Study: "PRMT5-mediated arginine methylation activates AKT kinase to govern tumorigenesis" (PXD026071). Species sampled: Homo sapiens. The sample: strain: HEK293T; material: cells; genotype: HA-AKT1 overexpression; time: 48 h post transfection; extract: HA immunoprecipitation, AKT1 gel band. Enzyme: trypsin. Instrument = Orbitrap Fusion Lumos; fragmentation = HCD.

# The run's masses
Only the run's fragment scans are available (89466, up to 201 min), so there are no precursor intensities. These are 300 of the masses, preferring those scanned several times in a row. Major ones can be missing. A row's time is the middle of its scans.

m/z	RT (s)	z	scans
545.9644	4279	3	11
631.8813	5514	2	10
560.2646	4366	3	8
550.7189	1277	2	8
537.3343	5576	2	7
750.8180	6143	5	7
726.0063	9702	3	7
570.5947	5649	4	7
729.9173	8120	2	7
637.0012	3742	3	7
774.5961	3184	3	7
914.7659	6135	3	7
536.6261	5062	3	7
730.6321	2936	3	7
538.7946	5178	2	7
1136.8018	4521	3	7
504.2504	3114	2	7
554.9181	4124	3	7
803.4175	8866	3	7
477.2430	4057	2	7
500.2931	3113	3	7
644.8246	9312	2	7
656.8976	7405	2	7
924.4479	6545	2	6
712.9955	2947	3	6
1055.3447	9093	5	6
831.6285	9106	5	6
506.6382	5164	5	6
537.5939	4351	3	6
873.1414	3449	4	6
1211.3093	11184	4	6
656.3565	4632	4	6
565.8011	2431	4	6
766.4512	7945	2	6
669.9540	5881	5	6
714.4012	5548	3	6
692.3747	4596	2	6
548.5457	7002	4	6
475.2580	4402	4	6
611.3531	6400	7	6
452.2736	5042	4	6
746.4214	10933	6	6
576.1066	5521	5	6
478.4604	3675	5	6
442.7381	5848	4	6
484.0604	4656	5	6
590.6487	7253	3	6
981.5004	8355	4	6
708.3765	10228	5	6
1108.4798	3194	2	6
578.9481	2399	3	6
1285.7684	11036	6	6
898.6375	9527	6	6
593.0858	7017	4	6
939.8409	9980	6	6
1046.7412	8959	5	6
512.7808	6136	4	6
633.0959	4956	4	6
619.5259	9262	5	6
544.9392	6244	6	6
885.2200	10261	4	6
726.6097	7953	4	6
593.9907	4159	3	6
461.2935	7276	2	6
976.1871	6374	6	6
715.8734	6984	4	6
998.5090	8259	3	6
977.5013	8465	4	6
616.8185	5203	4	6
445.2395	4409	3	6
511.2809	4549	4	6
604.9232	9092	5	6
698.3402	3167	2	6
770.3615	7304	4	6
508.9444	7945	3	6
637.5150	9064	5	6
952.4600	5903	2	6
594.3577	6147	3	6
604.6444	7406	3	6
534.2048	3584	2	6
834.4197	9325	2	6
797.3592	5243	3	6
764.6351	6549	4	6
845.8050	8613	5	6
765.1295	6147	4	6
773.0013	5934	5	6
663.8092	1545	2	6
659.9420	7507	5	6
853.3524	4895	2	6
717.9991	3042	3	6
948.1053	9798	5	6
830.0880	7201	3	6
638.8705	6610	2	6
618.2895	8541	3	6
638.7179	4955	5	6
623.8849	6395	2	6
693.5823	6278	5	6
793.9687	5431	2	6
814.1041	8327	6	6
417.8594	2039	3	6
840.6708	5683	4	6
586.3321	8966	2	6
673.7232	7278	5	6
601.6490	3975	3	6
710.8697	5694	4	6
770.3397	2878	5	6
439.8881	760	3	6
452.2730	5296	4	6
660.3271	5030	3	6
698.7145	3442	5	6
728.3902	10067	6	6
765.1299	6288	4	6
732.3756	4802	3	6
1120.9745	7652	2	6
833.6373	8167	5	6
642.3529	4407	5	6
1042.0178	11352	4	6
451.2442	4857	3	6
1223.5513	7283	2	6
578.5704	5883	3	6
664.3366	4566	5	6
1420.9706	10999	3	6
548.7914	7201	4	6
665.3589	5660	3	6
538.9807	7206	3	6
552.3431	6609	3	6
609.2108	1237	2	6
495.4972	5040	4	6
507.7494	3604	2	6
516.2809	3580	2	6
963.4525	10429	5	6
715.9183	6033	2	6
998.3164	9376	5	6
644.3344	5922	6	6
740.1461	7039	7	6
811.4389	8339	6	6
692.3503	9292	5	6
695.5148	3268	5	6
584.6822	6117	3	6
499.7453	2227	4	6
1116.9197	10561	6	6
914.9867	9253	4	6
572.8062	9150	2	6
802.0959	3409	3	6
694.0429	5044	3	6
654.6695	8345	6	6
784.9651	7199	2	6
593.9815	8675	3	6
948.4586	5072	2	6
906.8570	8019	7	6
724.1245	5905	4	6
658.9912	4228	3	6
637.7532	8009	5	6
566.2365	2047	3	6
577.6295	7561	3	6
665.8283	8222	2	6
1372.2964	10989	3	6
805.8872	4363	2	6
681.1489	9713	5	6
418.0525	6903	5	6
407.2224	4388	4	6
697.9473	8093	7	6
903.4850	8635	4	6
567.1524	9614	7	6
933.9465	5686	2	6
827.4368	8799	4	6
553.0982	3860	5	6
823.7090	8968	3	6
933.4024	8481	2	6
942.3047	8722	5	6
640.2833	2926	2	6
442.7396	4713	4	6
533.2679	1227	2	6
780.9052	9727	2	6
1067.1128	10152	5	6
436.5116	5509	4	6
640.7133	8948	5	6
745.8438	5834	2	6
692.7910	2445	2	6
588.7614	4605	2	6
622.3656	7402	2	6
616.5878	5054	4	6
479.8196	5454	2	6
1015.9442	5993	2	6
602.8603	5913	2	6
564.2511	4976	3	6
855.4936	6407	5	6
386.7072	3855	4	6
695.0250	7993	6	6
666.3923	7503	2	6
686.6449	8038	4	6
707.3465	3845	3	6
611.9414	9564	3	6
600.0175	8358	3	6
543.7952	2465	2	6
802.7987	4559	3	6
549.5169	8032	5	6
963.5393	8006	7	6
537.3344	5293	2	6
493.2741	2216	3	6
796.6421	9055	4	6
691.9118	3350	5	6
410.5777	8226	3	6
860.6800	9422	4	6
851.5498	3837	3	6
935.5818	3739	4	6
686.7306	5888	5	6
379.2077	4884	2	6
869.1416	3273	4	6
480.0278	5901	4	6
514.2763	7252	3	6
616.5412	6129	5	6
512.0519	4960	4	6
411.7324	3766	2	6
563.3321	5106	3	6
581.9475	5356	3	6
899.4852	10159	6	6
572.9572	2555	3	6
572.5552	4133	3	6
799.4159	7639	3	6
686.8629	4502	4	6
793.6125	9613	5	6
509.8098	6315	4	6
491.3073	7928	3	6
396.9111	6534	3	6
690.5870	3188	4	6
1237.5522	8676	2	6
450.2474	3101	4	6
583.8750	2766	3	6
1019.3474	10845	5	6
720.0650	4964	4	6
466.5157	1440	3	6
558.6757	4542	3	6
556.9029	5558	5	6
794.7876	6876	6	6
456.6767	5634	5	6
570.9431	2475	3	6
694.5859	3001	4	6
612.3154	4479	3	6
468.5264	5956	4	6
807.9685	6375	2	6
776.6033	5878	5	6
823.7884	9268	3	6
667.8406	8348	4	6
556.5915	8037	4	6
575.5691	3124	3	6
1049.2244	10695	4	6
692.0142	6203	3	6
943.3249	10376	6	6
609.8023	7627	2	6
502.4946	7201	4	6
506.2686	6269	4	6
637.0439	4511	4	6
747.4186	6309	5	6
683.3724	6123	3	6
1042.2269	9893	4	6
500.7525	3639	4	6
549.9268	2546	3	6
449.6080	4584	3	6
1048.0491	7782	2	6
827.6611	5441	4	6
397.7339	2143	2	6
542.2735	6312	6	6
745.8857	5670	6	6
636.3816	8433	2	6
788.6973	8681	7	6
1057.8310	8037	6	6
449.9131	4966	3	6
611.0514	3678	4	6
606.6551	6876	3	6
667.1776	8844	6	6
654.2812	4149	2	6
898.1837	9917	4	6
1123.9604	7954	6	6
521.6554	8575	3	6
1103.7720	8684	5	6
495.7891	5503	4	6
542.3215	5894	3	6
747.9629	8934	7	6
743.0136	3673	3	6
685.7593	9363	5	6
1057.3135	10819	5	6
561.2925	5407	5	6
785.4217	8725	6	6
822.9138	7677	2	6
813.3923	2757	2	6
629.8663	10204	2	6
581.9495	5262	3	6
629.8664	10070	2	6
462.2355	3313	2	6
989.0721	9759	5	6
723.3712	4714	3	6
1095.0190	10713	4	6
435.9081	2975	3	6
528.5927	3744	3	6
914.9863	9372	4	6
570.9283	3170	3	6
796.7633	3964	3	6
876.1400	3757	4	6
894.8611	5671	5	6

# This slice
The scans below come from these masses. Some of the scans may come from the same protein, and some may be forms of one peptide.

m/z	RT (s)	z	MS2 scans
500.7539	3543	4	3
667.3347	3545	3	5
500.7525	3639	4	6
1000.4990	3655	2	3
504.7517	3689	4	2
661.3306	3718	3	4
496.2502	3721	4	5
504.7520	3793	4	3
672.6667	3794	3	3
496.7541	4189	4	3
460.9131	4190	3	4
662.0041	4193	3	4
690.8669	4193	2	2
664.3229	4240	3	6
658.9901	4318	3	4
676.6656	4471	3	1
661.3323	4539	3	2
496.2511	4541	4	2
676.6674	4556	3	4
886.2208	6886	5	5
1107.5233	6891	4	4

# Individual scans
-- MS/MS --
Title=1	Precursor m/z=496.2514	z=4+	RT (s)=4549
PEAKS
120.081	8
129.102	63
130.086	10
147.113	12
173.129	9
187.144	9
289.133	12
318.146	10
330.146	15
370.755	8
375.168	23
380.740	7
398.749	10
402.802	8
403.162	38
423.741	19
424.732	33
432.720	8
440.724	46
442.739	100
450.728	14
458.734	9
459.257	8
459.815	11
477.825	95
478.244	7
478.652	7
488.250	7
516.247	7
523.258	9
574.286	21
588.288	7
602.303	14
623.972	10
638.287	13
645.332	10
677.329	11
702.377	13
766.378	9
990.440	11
Top candidate: ITD(-18.01)FGLC(+57.02)KEGIKDGATM(+15.99)K [0.30]; alternatively IT(-18.01)DFGLC(+57.02)KEGIKDGATM(+15.99)K [0.05]
Localization is not certain.
Peak identities, assuming the first:
y1	147.113
y5	523.258
y6	638.287
y7	766.378
y12(2+)	677.329
b5	516.247
y1-H2O	129.102
y1-NH3	130.086
y5-CH4SO	459.257
y6-CH4SO	574.286
y7-CH4SO	702.377
y12-CH4SO(2+)	645.332
a2	187.144
a5	488.250
immonium F	120.081

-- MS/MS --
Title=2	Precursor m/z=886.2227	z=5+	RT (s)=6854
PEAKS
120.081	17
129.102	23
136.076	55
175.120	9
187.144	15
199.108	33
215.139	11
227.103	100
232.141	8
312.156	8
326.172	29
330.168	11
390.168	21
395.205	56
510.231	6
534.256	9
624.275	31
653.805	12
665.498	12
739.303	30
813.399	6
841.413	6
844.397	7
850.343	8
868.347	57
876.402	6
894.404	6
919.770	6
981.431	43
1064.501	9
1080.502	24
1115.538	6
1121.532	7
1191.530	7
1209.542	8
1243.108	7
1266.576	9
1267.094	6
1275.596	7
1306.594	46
Top candidate: ITDFGLC(+57.02)KEGIKDGATM(+15.99)KTFC(+57.02)GTPEYLAPEVLEDNDYGR [0.90]
Peak identities:
y1	175.120
y2	232.141
y3	395.205
y4	510.231
y5	624.275
y6	739.303
y7	868.347
y8	981.431
y9	1080.502
y10	1209.542
y11	1306.594
y11(2+)	653.805
b2	215.139
b3	330.168
b5	534.256
b9	1064.501
b10	1121.532
b20(2+)	1115.538
y7-H2O	850.343
y10-H2O	1191.530
b3-H2O	312.156
a2	187.144
int(TP)	199.108
int(PE)	227.103
int(PEV)	326.172
int(PEY)	390.168
immonium F	120.081
immonium Y	136.076

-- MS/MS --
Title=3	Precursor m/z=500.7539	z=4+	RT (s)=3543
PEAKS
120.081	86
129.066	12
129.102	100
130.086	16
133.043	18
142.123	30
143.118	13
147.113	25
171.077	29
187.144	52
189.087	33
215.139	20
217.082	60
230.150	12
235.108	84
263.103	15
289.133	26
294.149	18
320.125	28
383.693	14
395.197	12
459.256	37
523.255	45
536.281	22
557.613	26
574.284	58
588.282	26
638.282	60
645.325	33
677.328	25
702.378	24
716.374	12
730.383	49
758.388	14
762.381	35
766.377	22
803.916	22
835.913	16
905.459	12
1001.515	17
Top candidate: ITDFGLC(+57.02)KEGIKDGATM(+15.99)K [0.99]
Peak identities:
y1	147.113
y2	294.149
y3	395.197
y5	523.255
y6	638.282
y7	766.377
y7(2+)	383.693
y12(2+)	677.328
y14(2+)	762.381
y15(2+)	835.913
y15(3+)	557.613
b2	215.139
y1-H2O	129.102
y1-NH3	130.086
y2-CH4SO	230.150
y5-CH4SO	459.256
y6-CH4SO	574.284
y7-CH4SO	702.378
y14-CH4SO(2+)	730.383
y15-CH4SO(2+)	803.916
a2	187.144
int(DFG)	320.125
immonium F	120.081
immonium C(cam)	133.043

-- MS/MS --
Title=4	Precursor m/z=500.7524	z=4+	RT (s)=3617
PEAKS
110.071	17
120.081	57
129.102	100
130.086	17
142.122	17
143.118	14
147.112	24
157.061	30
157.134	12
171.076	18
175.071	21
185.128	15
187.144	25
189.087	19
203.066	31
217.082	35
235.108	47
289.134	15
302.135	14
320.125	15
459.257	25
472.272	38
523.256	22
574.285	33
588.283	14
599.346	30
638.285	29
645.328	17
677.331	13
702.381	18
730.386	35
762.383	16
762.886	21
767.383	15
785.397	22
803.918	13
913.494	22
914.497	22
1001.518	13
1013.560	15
The same precursor as scan 3. Recurring here: scan 3's y1, y5, y6, y12(2+) and y14(2+).
Top candidate: ITDFGLC(+57.02)KEGIKDGATM(+15.99)K [0.90]
Peak identities:
y1	147.112
y5	523.256
y6	638.285
y12(2+)	677.331
y14(2+)	762.383
y1-H2O	129.102
y1-NH3	130.086
y5-CH4SO	459.257
y6-CH4SO	574.285
y7-CH4SO	702.381
y12-CH4SO(2+)	645.328
y14-CH4SO(2+)	730.386
a2	187.144
int(DFG)	320.125
immonium F	120.081
y14(2+) isotope	762.886

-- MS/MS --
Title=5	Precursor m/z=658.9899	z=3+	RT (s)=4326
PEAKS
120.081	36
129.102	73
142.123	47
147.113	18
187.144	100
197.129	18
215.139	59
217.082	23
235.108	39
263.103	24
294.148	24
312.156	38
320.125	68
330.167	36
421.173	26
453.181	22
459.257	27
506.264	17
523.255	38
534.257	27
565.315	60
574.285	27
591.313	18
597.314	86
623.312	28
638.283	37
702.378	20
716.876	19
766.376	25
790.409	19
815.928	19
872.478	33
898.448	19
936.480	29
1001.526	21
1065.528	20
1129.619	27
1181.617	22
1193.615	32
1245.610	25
Top candidate: ITDFGLC(+47.98)KEGIKDGATMK [0.30]
Peak identities:
y1	147.113
b2	215.139
b3	330.167
b5	534.257
y1-H2O	129.102
b2-H2O	197.129
b3-H2O	312.156
a2	187.144
a5	506.264
int(DFG)	320.125
int(TDFG)	421.173
immonium F	120.081

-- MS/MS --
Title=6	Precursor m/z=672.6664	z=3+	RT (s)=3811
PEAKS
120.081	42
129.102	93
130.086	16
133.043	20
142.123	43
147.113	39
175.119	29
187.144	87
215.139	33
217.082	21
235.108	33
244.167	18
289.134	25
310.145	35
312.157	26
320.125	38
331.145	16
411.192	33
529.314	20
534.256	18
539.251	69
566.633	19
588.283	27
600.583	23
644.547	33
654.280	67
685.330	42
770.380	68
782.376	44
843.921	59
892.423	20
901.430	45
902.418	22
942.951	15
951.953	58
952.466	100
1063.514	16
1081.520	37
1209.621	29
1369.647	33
Against scan 3, this peptide measures about 15.99 Da heavier. Recurring here: that scan's b2 and y1. Shifted by that mass: that scan's y2 to 310.145, y3 to 411.192, y5 to 539.251, y6 to 654.280, y7 to 782.376.
Top candidate: ITDFGLC(+57.02)KEGIKDGATM(+31.99)K [0.90]
Peak identities:
y1	147.113
y2	310.145
y3	411.192
y5	539.251
y6	654.280
y7	782.376
y9	952.466
y10	1081.520
y11	1209.621
y12	1369.647
y12(2+)	685.330
y14(2+)	770.380
y15(2+)	843.921
y16(2+)	901.430
y17(2+)	951.953
b2	215.139
b5	534.256
y1-H2O	129.102
y1-NH3	130.086
y10-H2O	1063.514
y16-H2O(2+)	892.423
y17-H2O(2+)	942.951
b3-H2O	312.157
a2	187.144
int(TD)	217.082
int(C(+57.02)K)	289.134
int(DFG)	320.125
int(GLC(+57.02))	331.145
immonium F	120.081
immonium C(cam)	133.043

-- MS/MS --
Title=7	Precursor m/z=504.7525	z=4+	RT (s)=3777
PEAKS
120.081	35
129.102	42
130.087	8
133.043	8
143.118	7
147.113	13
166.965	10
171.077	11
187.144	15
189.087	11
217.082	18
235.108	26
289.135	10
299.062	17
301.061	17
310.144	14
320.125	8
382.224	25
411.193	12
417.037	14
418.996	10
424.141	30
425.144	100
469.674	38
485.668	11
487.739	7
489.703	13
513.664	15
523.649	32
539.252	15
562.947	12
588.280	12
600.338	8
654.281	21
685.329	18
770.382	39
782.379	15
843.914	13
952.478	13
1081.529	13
Same neutral mass as scan 6, in a different charge state. The peaks in common include scan 6's y5, y6, y7, y9, y10, y12(2+), y14(2+) and y15(2+).
Top candidate: ITDFGLC(+57.02)KEGIKDGATM(+31.99)K [0.90]
Peak identities:
y1	147.113
y2	310.144
y3	411.193
y5	539.252
y6	654.281
y7	782.379
y9	952.478
y10	1081.529
y12(2+)	685.329
y14(2+)	770.382
y15(2+)	843.914
y15(3+)	562.947
y1-H2O	129.102
y1-NH3	130.087
a2	187.144
int(DFG)	320.125
immonium F	120.081
immonium C(cam)	133.043

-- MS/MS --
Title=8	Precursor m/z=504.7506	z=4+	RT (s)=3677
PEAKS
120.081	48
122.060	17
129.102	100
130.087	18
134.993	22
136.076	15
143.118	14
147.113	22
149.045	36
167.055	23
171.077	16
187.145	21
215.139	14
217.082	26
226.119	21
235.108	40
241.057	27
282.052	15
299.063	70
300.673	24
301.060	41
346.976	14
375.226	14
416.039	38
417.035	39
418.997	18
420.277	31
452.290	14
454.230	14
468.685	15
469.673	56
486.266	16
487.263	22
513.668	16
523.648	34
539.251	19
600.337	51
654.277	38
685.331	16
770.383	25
Top candidate: ITDFGLC(+57.02)KEGIKDGATM(+31.99)K [0.40]
Peak identities:
y1	147.113
y5	539.251
y6	654.277
y12(2+)	685.331
y14(2+)	770.383
b2	215.139
y1-H2O	129.102
y1-NH3	130.087
a2	187.145
immonium F	120.081

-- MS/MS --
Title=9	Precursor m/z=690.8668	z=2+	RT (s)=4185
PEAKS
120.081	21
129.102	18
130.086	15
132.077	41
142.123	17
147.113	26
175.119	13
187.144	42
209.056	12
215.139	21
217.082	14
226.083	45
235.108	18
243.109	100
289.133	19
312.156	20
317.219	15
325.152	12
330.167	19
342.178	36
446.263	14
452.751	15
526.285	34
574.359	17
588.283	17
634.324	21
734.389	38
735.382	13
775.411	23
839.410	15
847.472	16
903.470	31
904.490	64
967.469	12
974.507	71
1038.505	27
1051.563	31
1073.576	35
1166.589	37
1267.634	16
Relative to scan 3, the neutral mass is about 619.27 Da lighter. The peaks in common include that scan's b2 and y1. Shifted by that mass, divided by the ion's charge: scan 3's y14(2+) to 452.751 (y8(2+) here), y15(2+) to 526.285 (y9(2+) here).
Top candidate: ITDFGLC(+57.02)KEGIK [0.99]
Peak identities:
y1	147.113
y3	317.219
y4	446.263
y5	574.359
y6	734.389
y7	847.472
y8	904.490
y8(2+)	452.751
y9	1051.563
y9(2+)	526.285
y10	1166.589
y11	1267.634
y11(2+)	634.324
b2	215.139
b3	330.167
y1-H2O	129.102
y1-NH3	130.086
b3-H2O	312.156
a2	187.144
int(TD)	217.082
int(C(+57.02)K)	289.133
immonium F	120.081

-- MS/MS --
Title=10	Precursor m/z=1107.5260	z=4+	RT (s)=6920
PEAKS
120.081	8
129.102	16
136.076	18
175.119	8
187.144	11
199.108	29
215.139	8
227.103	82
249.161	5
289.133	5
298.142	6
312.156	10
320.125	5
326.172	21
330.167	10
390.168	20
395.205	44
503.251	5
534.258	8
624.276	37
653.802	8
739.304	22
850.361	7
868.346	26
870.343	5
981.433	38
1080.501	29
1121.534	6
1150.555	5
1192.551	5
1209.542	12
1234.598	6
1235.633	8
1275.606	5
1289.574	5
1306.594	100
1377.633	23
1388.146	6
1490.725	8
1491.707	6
Same neutral mass as scan 2, at another charge. Recurring here: that scan's y5, y6, y7, y8, y9, y10, y11 and y11(2+).
Top candidate: ITDFGLC(+57.02)KEGIKDGATM(+15.99)KTFC(+57.02)GTPEYLAPEVLEDNDYGR [0.90]
Peak identities:
y1	175.119
y3	395.205
y5	624.276
y6	739.304
y7	868.346
y8	981.433
y9	1080.501
y10	1209.542
y11	1306.594
y11(2+)	653.802
y12	1377.633
y13	1490.725
b2	215.139
b3	330.167
b5	534.258
b10	1121.534
y11-NH3	1289.574
b3-H2O	312.156
a2	187.144
int(TP)	199.108
int(PE)	227.103
int(C(+57.02)K)	289.133
int(APE)	298.142
int(DFG)	320.125
int(PEV)	326.172
int(PEY)	390.168
int(PEYL)	503.251
immonium F	120.081
immonium Y	136.076

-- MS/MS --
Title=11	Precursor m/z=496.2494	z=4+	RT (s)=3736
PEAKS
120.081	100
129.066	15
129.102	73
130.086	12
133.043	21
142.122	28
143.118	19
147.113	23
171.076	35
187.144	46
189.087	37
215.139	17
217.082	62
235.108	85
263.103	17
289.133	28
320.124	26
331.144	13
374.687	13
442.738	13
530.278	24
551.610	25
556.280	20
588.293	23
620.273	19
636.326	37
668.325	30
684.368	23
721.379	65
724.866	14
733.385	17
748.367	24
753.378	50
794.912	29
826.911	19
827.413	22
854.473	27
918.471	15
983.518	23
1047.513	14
Against scan 4, this peptide measures about 18.01 Da lighter. Shared peaks include that scan's y1. Moved by the same mass, divided by the ion's charge: that scan's y6 to 620.273, y12(2+) to 668.325, y14(2+) to 753.378.
Top candidate: ITDFGLC(+57.02)KEGIKD(-18.01)GATM(+15.99)K [0.70]; alternatively ITDFGLC(+57.02)KEGIKDGAT(-18.01)M(+15.99)K [0.20]
Localization is not certain.
Peak identities, assuming the first:
y1	147.113
y6	620.273
y7	748.367
y7(2+)	374.687
y9	918.471
y10	1047.513
y12(2+)	668.325
y13(2+)	724.866
y14(2+)	753.378
y15(2+)	826.911
y15(3+)	551.610
b2	215.139
y1-H2O	129.102
y1-NH3	130.086
y7-CH4SO	684.368
y9-CH4SO	854.473
y10-CH4SO	983.518
y12-CH4SO(2+)	636.326
y14-CH4SO(2+)	721.379
y15-CH4SO(2+)	794.912
a2	187.144
int(DFG)	320.124
int(GLC(+57.02))	331.144
immonium F	120.081
immonium C(cam)	133.043
y15(2+) isotope	827.413

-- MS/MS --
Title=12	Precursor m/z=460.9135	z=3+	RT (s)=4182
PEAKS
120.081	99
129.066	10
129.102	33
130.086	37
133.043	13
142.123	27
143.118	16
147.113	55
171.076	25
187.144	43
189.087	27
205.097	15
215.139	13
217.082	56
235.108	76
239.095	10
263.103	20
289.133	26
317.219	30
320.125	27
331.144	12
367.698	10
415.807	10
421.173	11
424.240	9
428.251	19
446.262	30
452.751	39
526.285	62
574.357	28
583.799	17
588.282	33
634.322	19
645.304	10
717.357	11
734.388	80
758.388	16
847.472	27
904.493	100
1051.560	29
The same neutral mass as scan 9, in a different charge state and at about the same time. The peaks in common include that scan's y5, y6, y7, y8, y8(2+), y9, y9(2+) and y11(2+).
Top candidate: ITDFGLC(+57.02)KEGIK [0.99]
Peak identities:
y1	147.113
y3	317.219
y4	446.262
y5	574.357
y6	734.388
y6(2+)	367.698
y7	847.472
y7(2+)	424.240
y8	904.493
y8(2+)	452.751
y9	1051.560
y9(2+)	526.285
y10(2+)	583.799
y11(2+)	634.322
b2	215.139
y1-H2O	129.102
y1-NH3	130.086
y4-H2O	428.251
y6-NH3	717.357
a2	187.144
int(TD-CO)	189.087
int(FG)	205.097
int(TD)	217.082
int(DF-CO)	235.108
int(DF)	263.103
int(C(+57.02)K)	289.133
int(DFG)	320.125
int(GLC(+57.02))	331.144
int(TDFG)	421.173
immonium F	120.081
immonium C(cam)	133.043

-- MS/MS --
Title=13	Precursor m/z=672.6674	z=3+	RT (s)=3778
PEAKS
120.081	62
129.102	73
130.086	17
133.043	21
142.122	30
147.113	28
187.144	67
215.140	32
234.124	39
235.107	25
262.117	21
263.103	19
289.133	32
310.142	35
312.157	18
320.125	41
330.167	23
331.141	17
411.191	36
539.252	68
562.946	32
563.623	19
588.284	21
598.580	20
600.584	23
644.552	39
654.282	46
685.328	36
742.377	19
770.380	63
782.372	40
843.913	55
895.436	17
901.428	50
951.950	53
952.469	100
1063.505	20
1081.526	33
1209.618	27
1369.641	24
Same neutral mass as scan 7, in a different charge state and at about the same time. The peaks in common include that scan's y6, y7, y9, y10, y12(2+), y14(2+), y15(2+) and y15(3+).
Top candidate: ITDFGLC(+57.02)KEGIKDGATM(+31.99)K [0.90]
Peak identities:
y1	147.113
y2	310.142
y3	411.191
y5	539.252
y6	654.282
y7	782.372
y9	952.469
y10	1081.526
y11	1209.618
y12	1369.641
y12(2+)	685.328
y14(2+)	770.380
y15(2+)	843.913
y15(3+)	562.946
y16(2+)	901.428
y17(2+)	951.950
b2	215.140
b3	330.167
y1-H2O	129.102
y1-NH3	130.086
y10-H2O	1063.505
b3-H2O	312.157
a2	187.144
int(DF-CO)	235.107
int(DF)	263.103
int(C(+57.02)K)	289.133
int(DFG)	320.125
int(GLC(+57.02))	331.141
immonium F	120.081
immonium C(cam)	133.043

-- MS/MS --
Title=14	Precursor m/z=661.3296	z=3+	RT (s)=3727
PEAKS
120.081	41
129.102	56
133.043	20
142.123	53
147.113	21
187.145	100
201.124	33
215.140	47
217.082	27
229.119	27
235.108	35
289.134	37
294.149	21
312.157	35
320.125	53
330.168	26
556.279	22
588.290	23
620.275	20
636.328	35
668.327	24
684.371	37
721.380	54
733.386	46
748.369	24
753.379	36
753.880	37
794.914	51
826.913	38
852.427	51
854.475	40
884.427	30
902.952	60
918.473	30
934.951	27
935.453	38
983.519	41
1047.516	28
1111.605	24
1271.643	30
Compared with scan 4, the neutral mass is about 18.01 Da lighter. Recurring here: that scan's y1. Moved by the same mass, divided by the ion's charge: scan 4's y6 to 620.275, y12(2+) to 668.327, y14(2+) to 753.379.
Top candidate: ITDFGLC(+57.02)KEGIKD(-18.01)GATM(+15.99)K [0.70]; alternatively ITDFGLC(+57.02)KEGIKDGAT(-18.01)M(+15.99)K [0.20]
Localization is not certain.
Peak identities, assuming the first:
y1	147.113
y2	294.149
y6	620.275
y7	748.369
y9	918.473
y10	1047.516
y12(2+)	668.327
y14(2+)	753.379
y15(2+)	826.913
y16(2+)	884.427
y17(2+)	934.951
b2	215.140
b3	330.168
y1-H2O	129.102
y7-CH4SO	684.371
y9-CH4SO	854.475
y10-CH4SO	983.519
y12-CH4SO	1271.643
y12-CH4SO(2+)	636.328
y14-CH4SO(2+)	721.380
y15-CH4SO(2+)	794.914
y16-CH4SO(2+)	852.427
y17-CH4SO(2+)	902.952
b3-H2O	312.157
a2	187.145
int(DFG)	320.125
immonium F	120.081
immonium C(cam)	133.043
y14(2+) isotope	753.880
y17(2+) isotope	935.453

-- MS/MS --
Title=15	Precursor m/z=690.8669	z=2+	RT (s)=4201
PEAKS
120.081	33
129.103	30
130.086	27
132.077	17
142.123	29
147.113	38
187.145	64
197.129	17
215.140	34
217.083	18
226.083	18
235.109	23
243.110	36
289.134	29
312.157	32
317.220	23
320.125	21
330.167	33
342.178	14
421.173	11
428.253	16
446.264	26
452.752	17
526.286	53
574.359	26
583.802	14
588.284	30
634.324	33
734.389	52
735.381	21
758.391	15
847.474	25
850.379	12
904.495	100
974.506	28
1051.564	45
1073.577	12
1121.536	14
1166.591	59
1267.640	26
Same precursor as scan 9 and at about the same time. Shared peaks include that scan's y7, y8, y8(2+), y9, y9(2+), y10, y11 and y11(2+).
Top candidate: ITDFGLC(+57.02)KEGIK [0.99]
Peak identities:
y1	147.113
y3	317.220
y4	446.264
y5	574.359
y6	734.389
y7	847.474
y8	904.495
y8(2+)	452.752
y9	1051.564
y9(2+)	526.286
y10	1166.591
y10(2+)	583.802
y11	1267.640
y11(2+)	634.324
b2	215.140
b3	330.167
b10	1121.536
y1-H2O	129.103
y1-NH3	130.086
y4-H2O	428.253
b2-H2O	197.129
b3-H2O	312.157
a2	187.145
int(TD)	217.083
int(C(+57.02)K)	289.134
int(DFG)	320.125
int(TDFG)	421.173
immonium F	120.081

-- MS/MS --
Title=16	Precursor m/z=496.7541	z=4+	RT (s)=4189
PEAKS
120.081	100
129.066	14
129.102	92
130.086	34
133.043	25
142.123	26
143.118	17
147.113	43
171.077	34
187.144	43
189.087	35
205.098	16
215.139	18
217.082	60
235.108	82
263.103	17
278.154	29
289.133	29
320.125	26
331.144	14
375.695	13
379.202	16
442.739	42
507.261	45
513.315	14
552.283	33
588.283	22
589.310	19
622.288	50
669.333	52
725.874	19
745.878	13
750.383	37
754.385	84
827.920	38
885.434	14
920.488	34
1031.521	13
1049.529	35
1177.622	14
Against scan 4, this peptide measures about 15.99 Da lighter. Shared peaks include scan 4's y1. Shifted by that mass, divided by the ion's charge: that scan's y5 to 507.261, y6 to 622.288, y12(2+) to 669.333, y14(2+) to 754.385.
Top candidate: ITDFGLC(+57.02)KEGIKDGATMK [0.99]
Peak identities:
y1	147.113
y2	278.154
y3	379.202
y5	507.261
y6	622.288
y7	750.383
y7(2+)	375.695
y9	920.488
y10	1049.529
y11	1177.622
y12(2+)	669.333
y13(2+)	725.874
y14(2+)	754.385
y15(2+)	827.920
y15(3+)	552.283
y16(2+)	885.434
b2	215.139
y1-H2O	129.102
y1-NH3	130.086
y10-H2O	1031.521
y14-NH3(2+)	745.878
a2	187.144
int(GA)	129.066
int(TD-CO)	189.087
int(FG)	205.098
int(TD)	217.082
int(DF-CO)	235.108
int(DF)	263.103
int(C(+57.02)K)	289.133
int(DFG)	320.125
int(GLC(+57.02))	331.144
immonium F	120.081
immonium C(cam)	133.043

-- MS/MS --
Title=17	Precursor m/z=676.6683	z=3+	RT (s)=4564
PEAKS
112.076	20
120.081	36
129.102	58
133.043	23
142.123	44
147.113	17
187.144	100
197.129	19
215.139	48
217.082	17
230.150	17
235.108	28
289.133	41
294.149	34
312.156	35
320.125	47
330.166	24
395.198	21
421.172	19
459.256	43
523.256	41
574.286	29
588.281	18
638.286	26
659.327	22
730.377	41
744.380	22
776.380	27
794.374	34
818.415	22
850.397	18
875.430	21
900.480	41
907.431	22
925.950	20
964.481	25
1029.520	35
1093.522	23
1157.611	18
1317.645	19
Against scan 3, this peptide measures about 28.00 Da heavier. Recurring here: that scan's b2, y1, y2, y3, y5 and y6. Shifted by that mass, divided by the ion's charge: that scan's y7 to 794.374, y14(2+) to 776.380.
Top candidate: ITDFGLC(+57.02)KEGIK(+27.99)DGATM(+15.99)K [0.90]
Peak identities:
y1	147.113
y2	294.149
y3	395.198
y5	523.256
y6	638.286
y7	794.374
y9	964.481
y10	1093.522
y14(2+)	776.380
y16(2+)	907.431
b2	215.139
b3	330.166
y1-H2O	129.102
y2-CH4SO	230.150
y5-CH4SO	459.256
y6-CH4SO	574.286
y7-CH4SO	730.377
y9-CH4SO	900.480
y10-CH4SO	1029.520
y12-CH4SO	1317.645
y14-CH4SO(2+)	744.380
y16-CH4SO(2+)	875.430
b2-H2O	197.129
b3-H2O	312.156
a2	187.144
int(TD)	217.082
int(C(+57.02)K)	289.133
int(DFG)	320.125
int(TDFG)	421.172
immonium F	120.081
immonium C(cam)	133.043

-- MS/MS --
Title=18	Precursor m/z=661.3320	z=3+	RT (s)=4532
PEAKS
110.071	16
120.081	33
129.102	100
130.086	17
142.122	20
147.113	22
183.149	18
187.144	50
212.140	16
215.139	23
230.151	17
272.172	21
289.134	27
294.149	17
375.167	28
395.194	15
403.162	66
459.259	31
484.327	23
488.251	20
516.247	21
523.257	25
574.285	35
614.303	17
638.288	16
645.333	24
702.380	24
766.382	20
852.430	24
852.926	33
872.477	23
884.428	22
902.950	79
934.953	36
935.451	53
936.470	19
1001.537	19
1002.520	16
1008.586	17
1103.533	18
Against scan 4, this peptide measures about 18.01 Da lighter. Recurring here: scan 4's y1, y5 and y6.
Top candidate: ITD(-18.01)FGLC(+57.02)KEGIKDGATM(+15.99)K [0.85]
Peak identities:
y1	147.113
y2	294.149
y3	395.194
y5	523.257
y6	638.288
y7	766.382
y9	936.470
y16(2+)	884.428
y17(2+)	934.953
b2	215.139
b5	516.247
b10	1103.533
y1-H2O	129.102
y1-NH3	130.086
y2-CH4SO	230.151
y5-CH4SO	459.259
y6-CH4SO	574.285
y7-CH4SO	702.380
y10-CH4SO	1001.537
y16-CH4SO(2+)	852.430
y17-CH4SO(2+)	902.950
a2	187.144
a5	488.251
int(TD(-18.01)FG)	403.162
immonium F	120.081
y16-CH4SO(2+) isotope	852.926
y17(2+) isotope	935.451

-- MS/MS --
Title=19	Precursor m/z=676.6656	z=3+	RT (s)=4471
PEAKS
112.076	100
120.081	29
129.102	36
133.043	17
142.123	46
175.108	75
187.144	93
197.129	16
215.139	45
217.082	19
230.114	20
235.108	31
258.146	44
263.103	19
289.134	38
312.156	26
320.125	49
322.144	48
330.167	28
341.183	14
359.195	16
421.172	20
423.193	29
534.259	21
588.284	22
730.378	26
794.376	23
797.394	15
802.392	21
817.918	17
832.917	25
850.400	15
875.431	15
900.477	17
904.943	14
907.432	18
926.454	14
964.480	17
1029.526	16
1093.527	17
Top candidate: no peptide assigned

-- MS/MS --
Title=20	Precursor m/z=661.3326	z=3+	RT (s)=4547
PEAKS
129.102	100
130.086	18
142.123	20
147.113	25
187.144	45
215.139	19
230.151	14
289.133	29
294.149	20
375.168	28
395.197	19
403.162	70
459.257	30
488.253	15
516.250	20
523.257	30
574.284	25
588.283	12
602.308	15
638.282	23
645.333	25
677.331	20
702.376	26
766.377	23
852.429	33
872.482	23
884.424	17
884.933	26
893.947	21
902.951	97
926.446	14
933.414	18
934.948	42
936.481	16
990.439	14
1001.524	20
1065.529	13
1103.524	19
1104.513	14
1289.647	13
The same precursor as scan 18 and at about the same time. The peaks in common include that scan's y2, y3, y5, y6, y7, y9, y16(2+) and y17(2+).
Top candidate: ITD(-18.01)FGLC(+57.02)KEGIKDGATM(+15.99)K [0.85]
Peak identities:
y1	147.113
y2	294.149
y3	395.197
y5	523.257
y6	638.282
y7	766.377
y9	936.481
y10	1065.529
y12(2+)	677.331
y16(2+)	884.424
y17(2+)	934.948
b2	215.139
b5	516.250
b10	1103.524
y1-H2O	129.102
y1-NH3	130.086
y2-CH4SO	230.151
y5-CH4SO	459.257
y6-CH4SO	574.284
y7-CH4SO	702.376
y9-CH4SO	872.482
y10-CH4SO	1001.524
y12-CH4SO	1289.647
y12-CH4SO(2+)	645.333
y16-CH4SO(2+)	852.429
y17-CH4SO(2+)	902.951
y17-NH3(2+)	926.446
a2	187.144
a5	488.253
int(TD(-18.01)FG)	403.162
y16(2+) isotope	884.933

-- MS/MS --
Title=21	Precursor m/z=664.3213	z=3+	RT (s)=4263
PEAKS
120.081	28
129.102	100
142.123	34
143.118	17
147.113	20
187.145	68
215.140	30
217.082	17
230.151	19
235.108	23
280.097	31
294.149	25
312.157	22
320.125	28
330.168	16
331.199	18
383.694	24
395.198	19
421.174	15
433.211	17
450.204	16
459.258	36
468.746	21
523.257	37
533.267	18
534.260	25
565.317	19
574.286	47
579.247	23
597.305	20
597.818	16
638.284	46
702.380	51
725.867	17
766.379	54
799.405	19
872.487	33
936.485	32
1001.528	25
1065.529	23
Against scan 4, the neutral mass is about 9.04 Da lighter. Recurring here: that scan's y1, y5 and y6.
Top candidate: ITDFGLC(+47.98)KEGIKDGATM(+15.99)K [0.85]
Peak identities:
y1	147.113
y2	294.149
y3	395.198
y5	523.257
y6	638.284
y7	766.379
y7(2+)	383.694
y9	936.485
y9(2+)	468.746
y10	1065.529
y10(2+)	533.267
b2	215.140
b3	330.168
b5	534.260
y1-H2O	129.102
y2-CH4SO	230.151
y3-CH4SO	331.199
y5-CH4SO	459.258
y6-CH4SO	574.286
y7-CH4SO	702.380
y9-CH4SO	872.487
y10-CH4SO	1001.528
b3-H2O	312.157
a2	187.145
int(TD)	217.082
int(C(+47.98)K)	280.097
int(DFG)	320.125
int(TDFG)	421.174
int(DFGL)	433.211
int(GLC(+47.98)K)	450.204
immonium F	120.081

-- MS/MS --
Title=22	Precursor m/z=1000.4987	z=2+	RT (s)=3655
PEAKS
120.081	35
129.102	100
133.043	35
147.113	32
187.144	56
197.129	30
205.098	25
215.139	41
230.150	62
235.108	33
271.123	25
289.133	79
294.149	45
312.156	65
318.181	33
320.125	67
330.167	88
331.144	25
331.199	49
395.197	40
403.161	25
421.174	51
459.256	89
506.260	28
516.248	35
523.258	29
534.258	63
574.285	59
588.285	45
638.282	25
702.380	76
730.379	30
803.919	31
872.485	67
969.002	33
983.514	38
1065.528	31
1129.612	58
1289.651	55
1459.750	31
The same neutral mass as scan 4, in a different charge state. Recurring here: scan 4's y1, y5 and y6.
Top candidate: ITDFGLC(+57.02)KEGIKDGATM(+15.99)K [0.99]
Peak identities:
y1	147.113
y2	294.149
y3	395.197
y5	523.258
y6	638.282
y10	1065.528
b2	215.139
b3	330.167
b5	534.258
y1-H2O	129.102
y2-CH4SO	230.150
y3-CH4SO	331.199
y5-CH4SO	459.256
y6-CH4SO	574.285
y7-CH4SO	702.380
y9-CH4SO	872.485
y12-CH4SO	1289.651
b2-H2O	197.129
b3-H2O	312.156
b5-H2O	516.248
a2	187.144
a5	506.260
int(FGL)	318.181
int(DFG)	320.125
int(GLC(+57.02))	331.144
int(TDFG)	421.174
immonium F	120.081
immonium C(cam)	133.043

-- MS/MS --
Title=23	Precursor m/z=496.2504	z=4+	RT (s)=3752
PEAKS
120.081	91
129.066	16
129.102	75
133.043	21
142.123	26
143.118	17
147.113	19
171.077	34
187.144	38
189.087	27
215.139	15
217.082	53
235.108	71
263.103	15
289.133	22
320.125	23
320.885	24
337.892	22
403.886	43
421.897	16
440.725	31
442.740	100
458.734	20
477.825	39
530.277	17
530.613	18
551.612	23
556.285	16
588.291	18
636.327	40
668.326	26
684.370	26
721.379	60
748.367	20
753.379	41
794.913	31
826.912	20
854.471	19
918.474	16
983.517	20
Top candidate: ITDFGLC(+57.02)KEGIKD(-18.01)GATM(+15.99)K [0.30]; alternatively ITDFGLC(+57.02)KEGIKDGAT(-18.01)M(+15.99)K [0.10]
Localization is not certain.
Peak identities, assuming the first:
y1	147.113
y7	748.367
y9	918.474
y12(2+)	668.326
y14(2+)	753.379
y15(2+)	826.912
y15(3+)	551.612
b2	215.139
y1-H2O	129.102
y7-CH4SO	684.370
y9-CH4SO	854.471
y10-CH4SO	983.517
y12-CH4SO(2+)	636.327
y14-CH4SO(2+)	721.379
y15-CH4SO(2+)	794.913
a2	187.144
int(DFG)	320.125
immonium F	120.081
immonium C(cam)	133.043

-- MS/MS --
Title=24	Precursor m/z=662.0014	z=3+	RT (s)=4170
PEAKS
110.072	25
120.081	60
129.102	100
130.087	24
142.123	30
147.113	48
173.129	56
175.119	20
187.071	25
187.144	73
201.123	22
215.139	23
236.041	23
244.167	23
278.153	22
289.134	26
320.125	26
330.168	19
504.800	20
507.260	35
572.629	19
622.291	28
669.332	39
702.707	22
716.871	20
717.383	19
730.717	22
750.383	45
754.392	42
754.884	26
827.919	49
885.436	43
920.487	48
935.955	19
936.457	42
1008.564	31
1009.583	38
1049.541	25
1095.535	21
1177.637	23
Same neutral mass as scan 16, in a different charge state and at about the same time. The peaks in common include scan 16's y7, y9, y10, y11, y12(2+), y14(2+), y15(2+) and y16(2+).
Top candidate: ITDFGLC(+57.02)KEGIKDGATMK [0.99]
Peak identities:
y1	147.113
y2	278.153
y5	507.260
y6	622.291
y7	750.383
y9	920.487
y10	1049.541
y11	1177.637
y12(2+)	669.332
y14(2+)	754.392
y15(2+)	827.919
y16(2+)	885.436
y17(2+)	935.955
b2	215.139
b3	330.168
y1-H2O	129.102
y1-NH3	130.087
y13-H2O(2+)	716.871
a2	187.144
int(EG)	187.071
int(C(+57.02)K)	289.134
int(DFG)	320.125
immonium F	120.081

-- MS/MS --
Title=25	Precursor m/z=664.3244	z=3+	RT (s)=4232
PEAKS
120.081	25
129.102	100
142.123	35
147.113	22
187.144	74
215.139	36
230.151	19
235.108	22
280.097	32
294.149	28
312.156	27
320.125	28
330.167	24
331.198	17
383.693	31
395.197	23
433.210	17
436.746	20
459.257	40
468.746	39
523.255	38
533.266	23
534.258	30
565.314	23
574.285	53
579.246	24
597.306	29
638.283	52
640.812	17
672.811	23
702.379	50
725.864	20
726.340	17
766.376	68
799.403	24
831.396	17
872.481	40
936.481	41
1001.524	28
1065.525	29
Same precursor as scan 21. The peaks in common include that scan's y5, y6, y7, y7(2+), y9, y9(2+), y10 and y10(2+).
Top candidate: ITDFGLC(+47.98)KEGIKDGATM(+15.99)K [0.90]
Peak identities:
y1	147.113
y2	294.149
y3	395.197
y5	523.255
y6	638.283
y7	766.376
y7(2+)	383.693
y9	936.481
y9(2+)	468.746
y10	1065.525
y10(2+)	533.266
y12(2+)	672.811
y15(2+)	831.396
b2	215.139
b3	330.167
b5	534.258
y1-H2O	129.102
y2-CH4SO	230.151
y3-CH4SO	331.198
y5-CH4SO	459.257
y6-CH4SO	574.285
y7-CH4SO	702.379
y9-CH4SO	872.481
y9-CH4SO(2+)	436.746
y10-CH4SO	1001.524
y12-CH4SO(2+)	640.812
y15-CH4SO(2+)	799.403
b3-H2O	312.156
b13-NH3(2+)	726.340
a2	187.144
int(C(+47.98)K)	280.097
int(DFG)	320.125
int(DFGL)	433.210
immonium F	120.081

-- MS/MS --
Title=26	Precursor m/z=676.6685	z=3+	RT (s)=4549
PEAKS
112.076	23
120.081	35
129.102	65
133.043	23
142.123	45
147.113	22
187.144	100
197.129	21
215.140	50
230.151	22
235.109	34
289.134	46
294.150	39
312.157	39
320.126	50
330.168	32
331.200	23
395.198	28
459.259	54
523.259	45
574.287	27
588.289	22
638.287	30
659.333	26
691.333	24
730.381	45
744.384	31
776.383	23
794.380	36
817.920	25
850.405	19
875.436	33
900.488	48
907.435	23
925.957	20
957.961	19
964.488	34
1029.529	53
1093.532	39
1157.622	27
Same precursor as scan 17 and at about the same time. Shared peaks include scan 17's y3, y5, y6, y7, y9, y10, y14(2+) and y16(2+).
Top candidate: ITDFGLC(+57.02)KEGIK(+27.99)DGATM(+15.99)K [0.90]
Peak identities:
y1	147.113
y2	294.150
y3	395.198
y5	523.259
y6	638.287
y7	794.380
y9	964.488
y10	1093.532
y12(2+)	691.333
y14(2+)	776.383
y16(2+)	907.435
y17(2+)	957.961
b2	215.140
b3	330.168
y1-H2O	129.102
y2-CH4SO	230.151
y3-CH4SO	331.200
y5-CH4SO	459.259
y6-CH4SO	574.287
y7-CH4SO	730.381
y9-CH4SO	900.488
y10-CH4SO	1029.529
y11-CH4SO	1157.622
y12-CH4SO(2+)	659.333
y14-CH4SO(2+)	744.384
y16-CH4SO(2+)	875.436
y17-CH4SO(2+)	925.957
b2-H2O	197.129
b3-H2O	312.157
a2	187.144
int(C(+57.02)K)	289.134
int(DFG)	320.126
immonium F	120.081
immonium C(cam)	133.043

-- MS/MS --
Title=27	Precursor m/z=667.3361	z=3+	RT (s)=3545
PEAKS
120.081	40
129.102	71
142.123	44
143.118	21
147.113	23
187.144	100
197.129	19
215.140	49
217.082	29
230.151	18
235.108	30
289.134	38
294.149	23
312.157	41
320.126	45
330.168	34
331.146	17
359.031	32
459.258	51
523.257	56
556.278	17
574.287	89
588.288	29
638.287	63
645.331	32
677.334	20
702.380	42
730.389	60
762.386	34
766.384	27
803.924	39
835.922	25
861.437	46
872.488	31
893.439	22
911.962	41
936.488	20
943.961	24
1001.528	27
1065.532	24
Same neutral mass as scan 3, at another charge and at about the same time. Recurring here: that scan's y1, y2, y5, y6, y7, y12(2+), y14(2+) and y15(2+).
Top candidate: ITDFGLC(+57.02)KEGIKDGATM(+15.99)K [0.99]
Peak identities:
y1	147.113
y2	294.149
y5	523.257
y6	638.287
y7	766.384
y9	936.488
y10	1065.532
y12(2+)	677.334
y14(2+)	762.386
y15(2+)	835.922
y16(2+)	893.439
y17(2+)	943.961
b2	215.140
b3	330.168
y1-H2O	129.102
y2-CH4SO	230.151
y5-CH4SO	459.258
y6-CH4SO	574.287
y7-CH4SO	702.380
y9-CH4SO	872.488
y10-CH4SO	1001.528
y12-CH4SO(2+)	645.331
y14-CH4SO(2+)	730.389
y15-CH4SO(2+)	803.924
y16-CH4SO(2+)	861.437
y17-CH4SO(2+)	911.962
b2-H2O	197.129
b3-H2O	312.157
a2	187.144
int(TD)	217.082
int(C(+57.02)K)	289.134
int(DFG)	320.126
int(GLC(+57.02))	331.146
immonium F	120.081

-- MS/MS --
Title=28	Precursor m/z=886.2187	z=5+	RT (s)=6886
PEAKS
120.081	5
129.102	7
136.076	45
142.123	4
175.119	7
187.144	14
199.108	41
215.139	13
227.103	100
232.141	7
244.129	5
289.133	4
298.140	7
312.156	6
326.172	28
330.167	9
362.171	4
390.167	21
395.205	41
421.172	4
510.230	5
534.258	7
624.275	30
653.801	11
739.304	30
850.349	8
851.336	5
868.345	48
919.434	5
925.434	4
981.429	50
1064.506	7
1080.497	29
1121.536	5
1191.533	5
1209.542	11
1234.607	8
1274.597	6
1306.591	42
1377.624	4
The same neutral mass as scan 10, in a different charge state. The peaks in common include scan 10's y6, y7, y8, y9, y10, y11, y11(2+) and y12.
Top candidate: ITDFGLC(+57.02)KEGIKDGATM(+15.99)KTFC(+57.02)GTPEYLAPEVLEDNDYGR [0.99]
Peak identities:
y1	175.119
y2	232.141
y3	395.205
y4	510.230
y5	624.275
y6	739.304
y7	868.345
y8	981.429
y9	1080.497
y10	1209.542
y11	1306.591
y11(2+)	653.801
y12	1377.624
b2	215.139
b3	330.167
b5	534.258
b9	1064.506
b10	1121.536
b11	1234.607
b23(2+)	1274.597
b25(3+)	925.434
y10-H2O	1191.533
b3-H2O	312.156
a2	187.144
int(TP)	199.108
int(PE)	227.103
int(KD)	244.129
int(C(+57.02)K)	289.133
int(APE)	298.140
int(PEV)	326.172
int(PEY)	390.167
int(TDFG)	421.172
immonium F	120.081
immonium Y	136.076

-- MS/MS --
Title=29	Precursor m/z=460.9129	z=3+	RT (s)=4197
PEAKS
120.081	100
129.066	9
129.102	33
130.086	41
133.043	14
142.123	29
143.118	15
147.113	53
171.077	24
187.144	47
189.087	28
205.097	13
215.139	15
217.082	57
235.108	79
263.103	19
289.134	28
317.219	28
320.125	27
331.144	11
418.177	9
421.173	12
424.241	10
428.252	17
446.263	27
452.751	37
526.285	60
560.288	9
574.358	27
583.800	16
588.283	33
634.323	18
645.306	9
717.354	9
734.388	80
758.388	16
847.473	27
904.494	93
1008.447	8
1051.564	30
Same precursor as scan 12 and at about the same time. The peaks in common include that scan's y7, y7(2+), y8, y8(2+), y9, y9(2+), y10(2+) and y11(2+).
Top candidate: ITDFGLC(+57.02)KEGIK [0.99]
Peak identities:
y1	147.113
y3	317.219
y4	446.263
y5	574.358
y6	734.388
y7	847.473
y7(2+)	424.241
y8	904.494
y8(2+)	452.751
y9	1051.564
y9(2+)	526.285
y10(2+)	583.800
y11(2+)	634.323
b2	215.139
y1-H2O	129.102
y1-NH3	130.086
y4-H2O	428.252
a2	187.144
int(TD-CO)	189.087
int(FG)	205.097
int(TD)	217.082
int(DF-CO)	235.108
int(DF)	263.103
int(C(+57.02)K)	289.134
int(DFG)	320.125
int(GLC(+57.02))	331.144
int(C(+57.02)KE)	418.177
int(TDFG)	421.173
immonium F	120.081
immonium C(cam)	133.043

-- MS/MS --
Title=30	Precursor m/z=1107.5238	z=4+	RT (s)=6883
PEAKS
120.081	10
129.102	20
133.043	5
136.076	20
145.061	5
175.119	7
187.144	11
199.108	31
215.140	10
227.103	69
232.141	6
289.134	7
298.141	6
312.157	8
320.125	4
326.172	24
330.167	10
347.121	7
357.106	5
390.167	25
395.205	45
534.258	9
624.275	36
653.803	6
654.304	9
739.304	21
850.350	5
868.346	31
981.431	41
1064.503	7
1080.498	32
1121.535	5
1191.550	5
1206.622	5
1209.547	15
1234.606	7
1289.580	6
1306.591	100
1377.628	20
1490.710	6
The same precursor as scan 10. Recurring here: scan 10's y7, y8, y9, y10, y11, y11(2+), y12 and y13.
Top candidate: ITDFGLC(+57.02)KEGIKDGATM(+15.99)KTFC(+57.02)GTPEYLAPEVLEDNDYGR [0.90]
Peak identities:
y1	175.119
y2	232.141
y3	395.205
y5	624.275
y6	739.304
y7	868.346
y8	981.431
y9	1080.498
y10	1209.547
y11	1306.591
y11(2+)	653.803
y12	1377.628
y13	1490.710
b2	215.140
b3	330.167
b5	534.258
b9	1064.503
b10	1121.535
b11	1234.606
y11-NH3	1289.580
b3-H2O	312.157
a2	187.144
a11	1206.622
int(TP)	199.108
int(PE)	227.103
int(C(+57.02)K)	289.134
int(APE)	298.141
int(DFG)	320.125
int(PEV)	326.172
int(PEY)	390.167
immonium F	120.081
immonium C(cam)	133.043
immonium Y	136.076
y11(2+) isotope	654.304

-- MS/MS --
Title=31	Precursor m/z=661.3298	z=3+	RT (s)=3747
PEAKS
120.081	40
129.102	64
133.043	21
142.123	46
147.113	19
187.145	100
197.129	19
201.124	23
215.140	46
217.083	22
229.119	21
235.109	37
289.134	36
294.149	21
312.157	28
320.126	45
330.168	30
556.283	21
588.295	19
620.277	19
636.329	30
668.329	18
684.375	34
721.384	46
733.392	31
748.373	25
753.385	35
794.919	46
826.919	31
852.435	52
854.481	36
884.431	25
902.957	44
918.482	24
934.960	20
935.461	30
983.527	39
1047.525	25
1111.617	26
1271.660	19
Same precursor as scan 18, but 13 min earlier. A modification may sit on another residue here, which would move the fragments between the two sites. Recurring here: that scan's b2, y1, y2, y16(2+) and y17(2+).
Top candidate: ITDFGLC(+57.02)KEGIKD(-18.01)GATM(+15.99)K [0.70]; alternatively ITDFGLC(+57.02)KEGIKDGAT(-18.01)M(+15.99)K [0.20]
Localization is not certain.
Peak identities, assuming the first:
y1	147.113
y2	294.149
y6	620.277
y7	748.373
y9	918.482
y10	1047.525
y12(2+)	668.329
y14(2+)	753.385
y15(2+)	826.919
y16(2+)	884.431
y17(2+)	934.960
b2	215.140
b3	330.168
b8	935.461
y1-H2O	129.102
y7-CH4SO	684.375
y9-CH4SO	854.481
y10-CH4SO	983.527
y11-CH4SO	1111.617
y12-CH4SO	1271.660
y12-CH4SO(2+)	636.329
y14-CH4SO(2+)	721.384
y15-CH4SO(2+)	794.919
y16-CH4SO(2+)	852.435
y17-CH4SO(2+)	902.957
b2-H2O	197.129
b3-H2O	312.157
a2	187.145
int(TD)	217.083
int(C(+57.02)K)	289.134
int(DFG)	320.126
immonium F	120.081
immonium C(cam)	133.043

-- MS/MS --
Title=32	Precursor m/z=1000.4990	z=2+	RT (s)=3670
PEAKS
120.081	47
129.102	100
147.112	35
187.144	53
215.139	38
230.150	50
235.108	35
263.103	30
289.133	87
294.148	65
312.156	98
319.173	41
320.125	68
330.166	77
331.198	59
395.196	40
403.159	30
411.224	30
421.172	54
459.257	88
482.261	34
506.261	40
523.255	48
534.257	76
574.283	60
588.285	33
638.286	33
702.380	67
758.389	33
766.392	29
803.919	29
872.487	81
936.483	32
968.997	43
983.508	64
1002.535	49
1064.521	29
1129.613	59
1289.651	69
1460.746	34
Same precursor as scan 22 and at about the same time. Shared peaks include that scan's b2, b3, b5, y1, y2, y3, y5 and y6.
Top candidate: ITDFGLC(+57.02)KEGIKDGATM(+15.99)K [0.99]
Peak identities:
y1	147.112
y2	294.148
y3	395.196
y5	523.255
y6	638.286
y9	936.483
b2	215.139
b3	330.166
b5	534.257
b9	1064.521
y1-H2O	129.102
y2-CH4SO	230.150
y3-CH4SO	331.198
y5-CH4SO	459.257
y6-CH4SO	574.283
y7-CH4SO	702.380
y9-CH4SO	872.487
y12-CH4SO	1289.651
b3-H2O	312.156
a2	187.144
a5	506.261
int(DFG)	320.125
int(TDFG)	421.172
immonium F	120.081

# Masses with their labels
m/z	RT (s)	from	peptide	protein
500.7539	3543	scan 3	ITDFGLC(+57.02)KEGIKDGATM(+15.99)K	AKT1
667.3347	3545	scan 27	ITDFGLC(+57.02)KEGIKDGATM(+15.99)K	AKT1
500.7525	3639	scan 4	ITDFGLC(+57.02)KEGIKDGATM(+15.99)K	AKT1
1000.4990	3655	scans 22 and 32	ITDFGLC(+57.02)KEGIKDGATM(+15.99)K	AKT1
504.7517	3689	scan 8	ITDFGLC(+57.02)KEGIKDGATM(+31.99)K (only a guess)	AKT1, if the peptide is right
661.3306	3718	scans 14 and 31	ITDFGLC(+57.02)KEGIKD(-18.01)GATM(+15.99)K (site uncertain)	AKT1
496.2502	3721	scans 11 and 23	ITDFGLC(+57.02)KEGIKD(-18.01)GATM(+15.99)K (site uncertain)	AKT1
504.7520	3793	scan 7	ITDFGLC(+57.02)KEGIKDGATM(+31.99)K	AKT1
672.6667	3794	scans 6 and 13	ITDFGLC(+57.02)KEGIKDGATM(+31.99)K	AKT1
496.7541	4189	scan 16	ITDFGLC(+57.02)KEGIKDGATMK	AKT1
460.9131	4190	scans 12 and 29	ITDFGLC(+57.02)KEGIK	AKT1
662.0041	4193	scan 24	ITDFGLC(+57.02)KEGIKDGATMK	AKT1
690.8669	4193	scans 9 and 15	ITDFGLC(+57.02)KEGIK	AKT1
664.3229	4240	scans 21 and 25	ITDFGLC(+47.98)KEGIKDGATM(+15.99)K	AKT1
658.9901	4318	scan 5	ITDFGLC(+47.98)KEGIKDGATMK (only a guess)	AKT1, if the peptide is right
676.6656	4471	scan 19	no label	-
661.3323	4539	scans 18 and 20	ITD(-18.01)FGLC(+57.02)KEGIKDGATM(+15.99)K	AKT1
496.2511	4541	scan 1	ITD(-18.01)FGLC(+57.02)KEGIKDGATM(+15.99)K (only a guess)	AKT1, if the peptide is right
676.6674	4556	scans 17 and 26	ITDFGLC(+57.02)KEGIK(+27.99)DGATM(+15.99)K	AKT1
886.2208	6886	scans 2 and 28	ITDFGLC(+57.02)KEGIKDGATM(+15.99)KTFC(+57.02)GTPEYLAPEVLEDNDYGR	AKT1
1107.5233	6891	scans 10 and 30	ITDFGLC(+57.02)KEGIKDGATM(+15.99)KTFC(+57.02)GTPEYLAPEVLEDNDYGR	AKT1

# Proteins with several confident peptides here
- Scans 2, 3, 4, 6, 7, 9, 10, 11, 12, 13, 14, 15, 16, 17, 18, 20, 21, 22, 24, 25, 26, 27, 28, 29, 30, 31 and 32: 3 peptides of RAC-alpha serine/threonine-protein kinase (AKT1, P31749). These scans cover residues 290-328 of its 480 residues. Scans 1, 5, 8 and 23 may belong here too.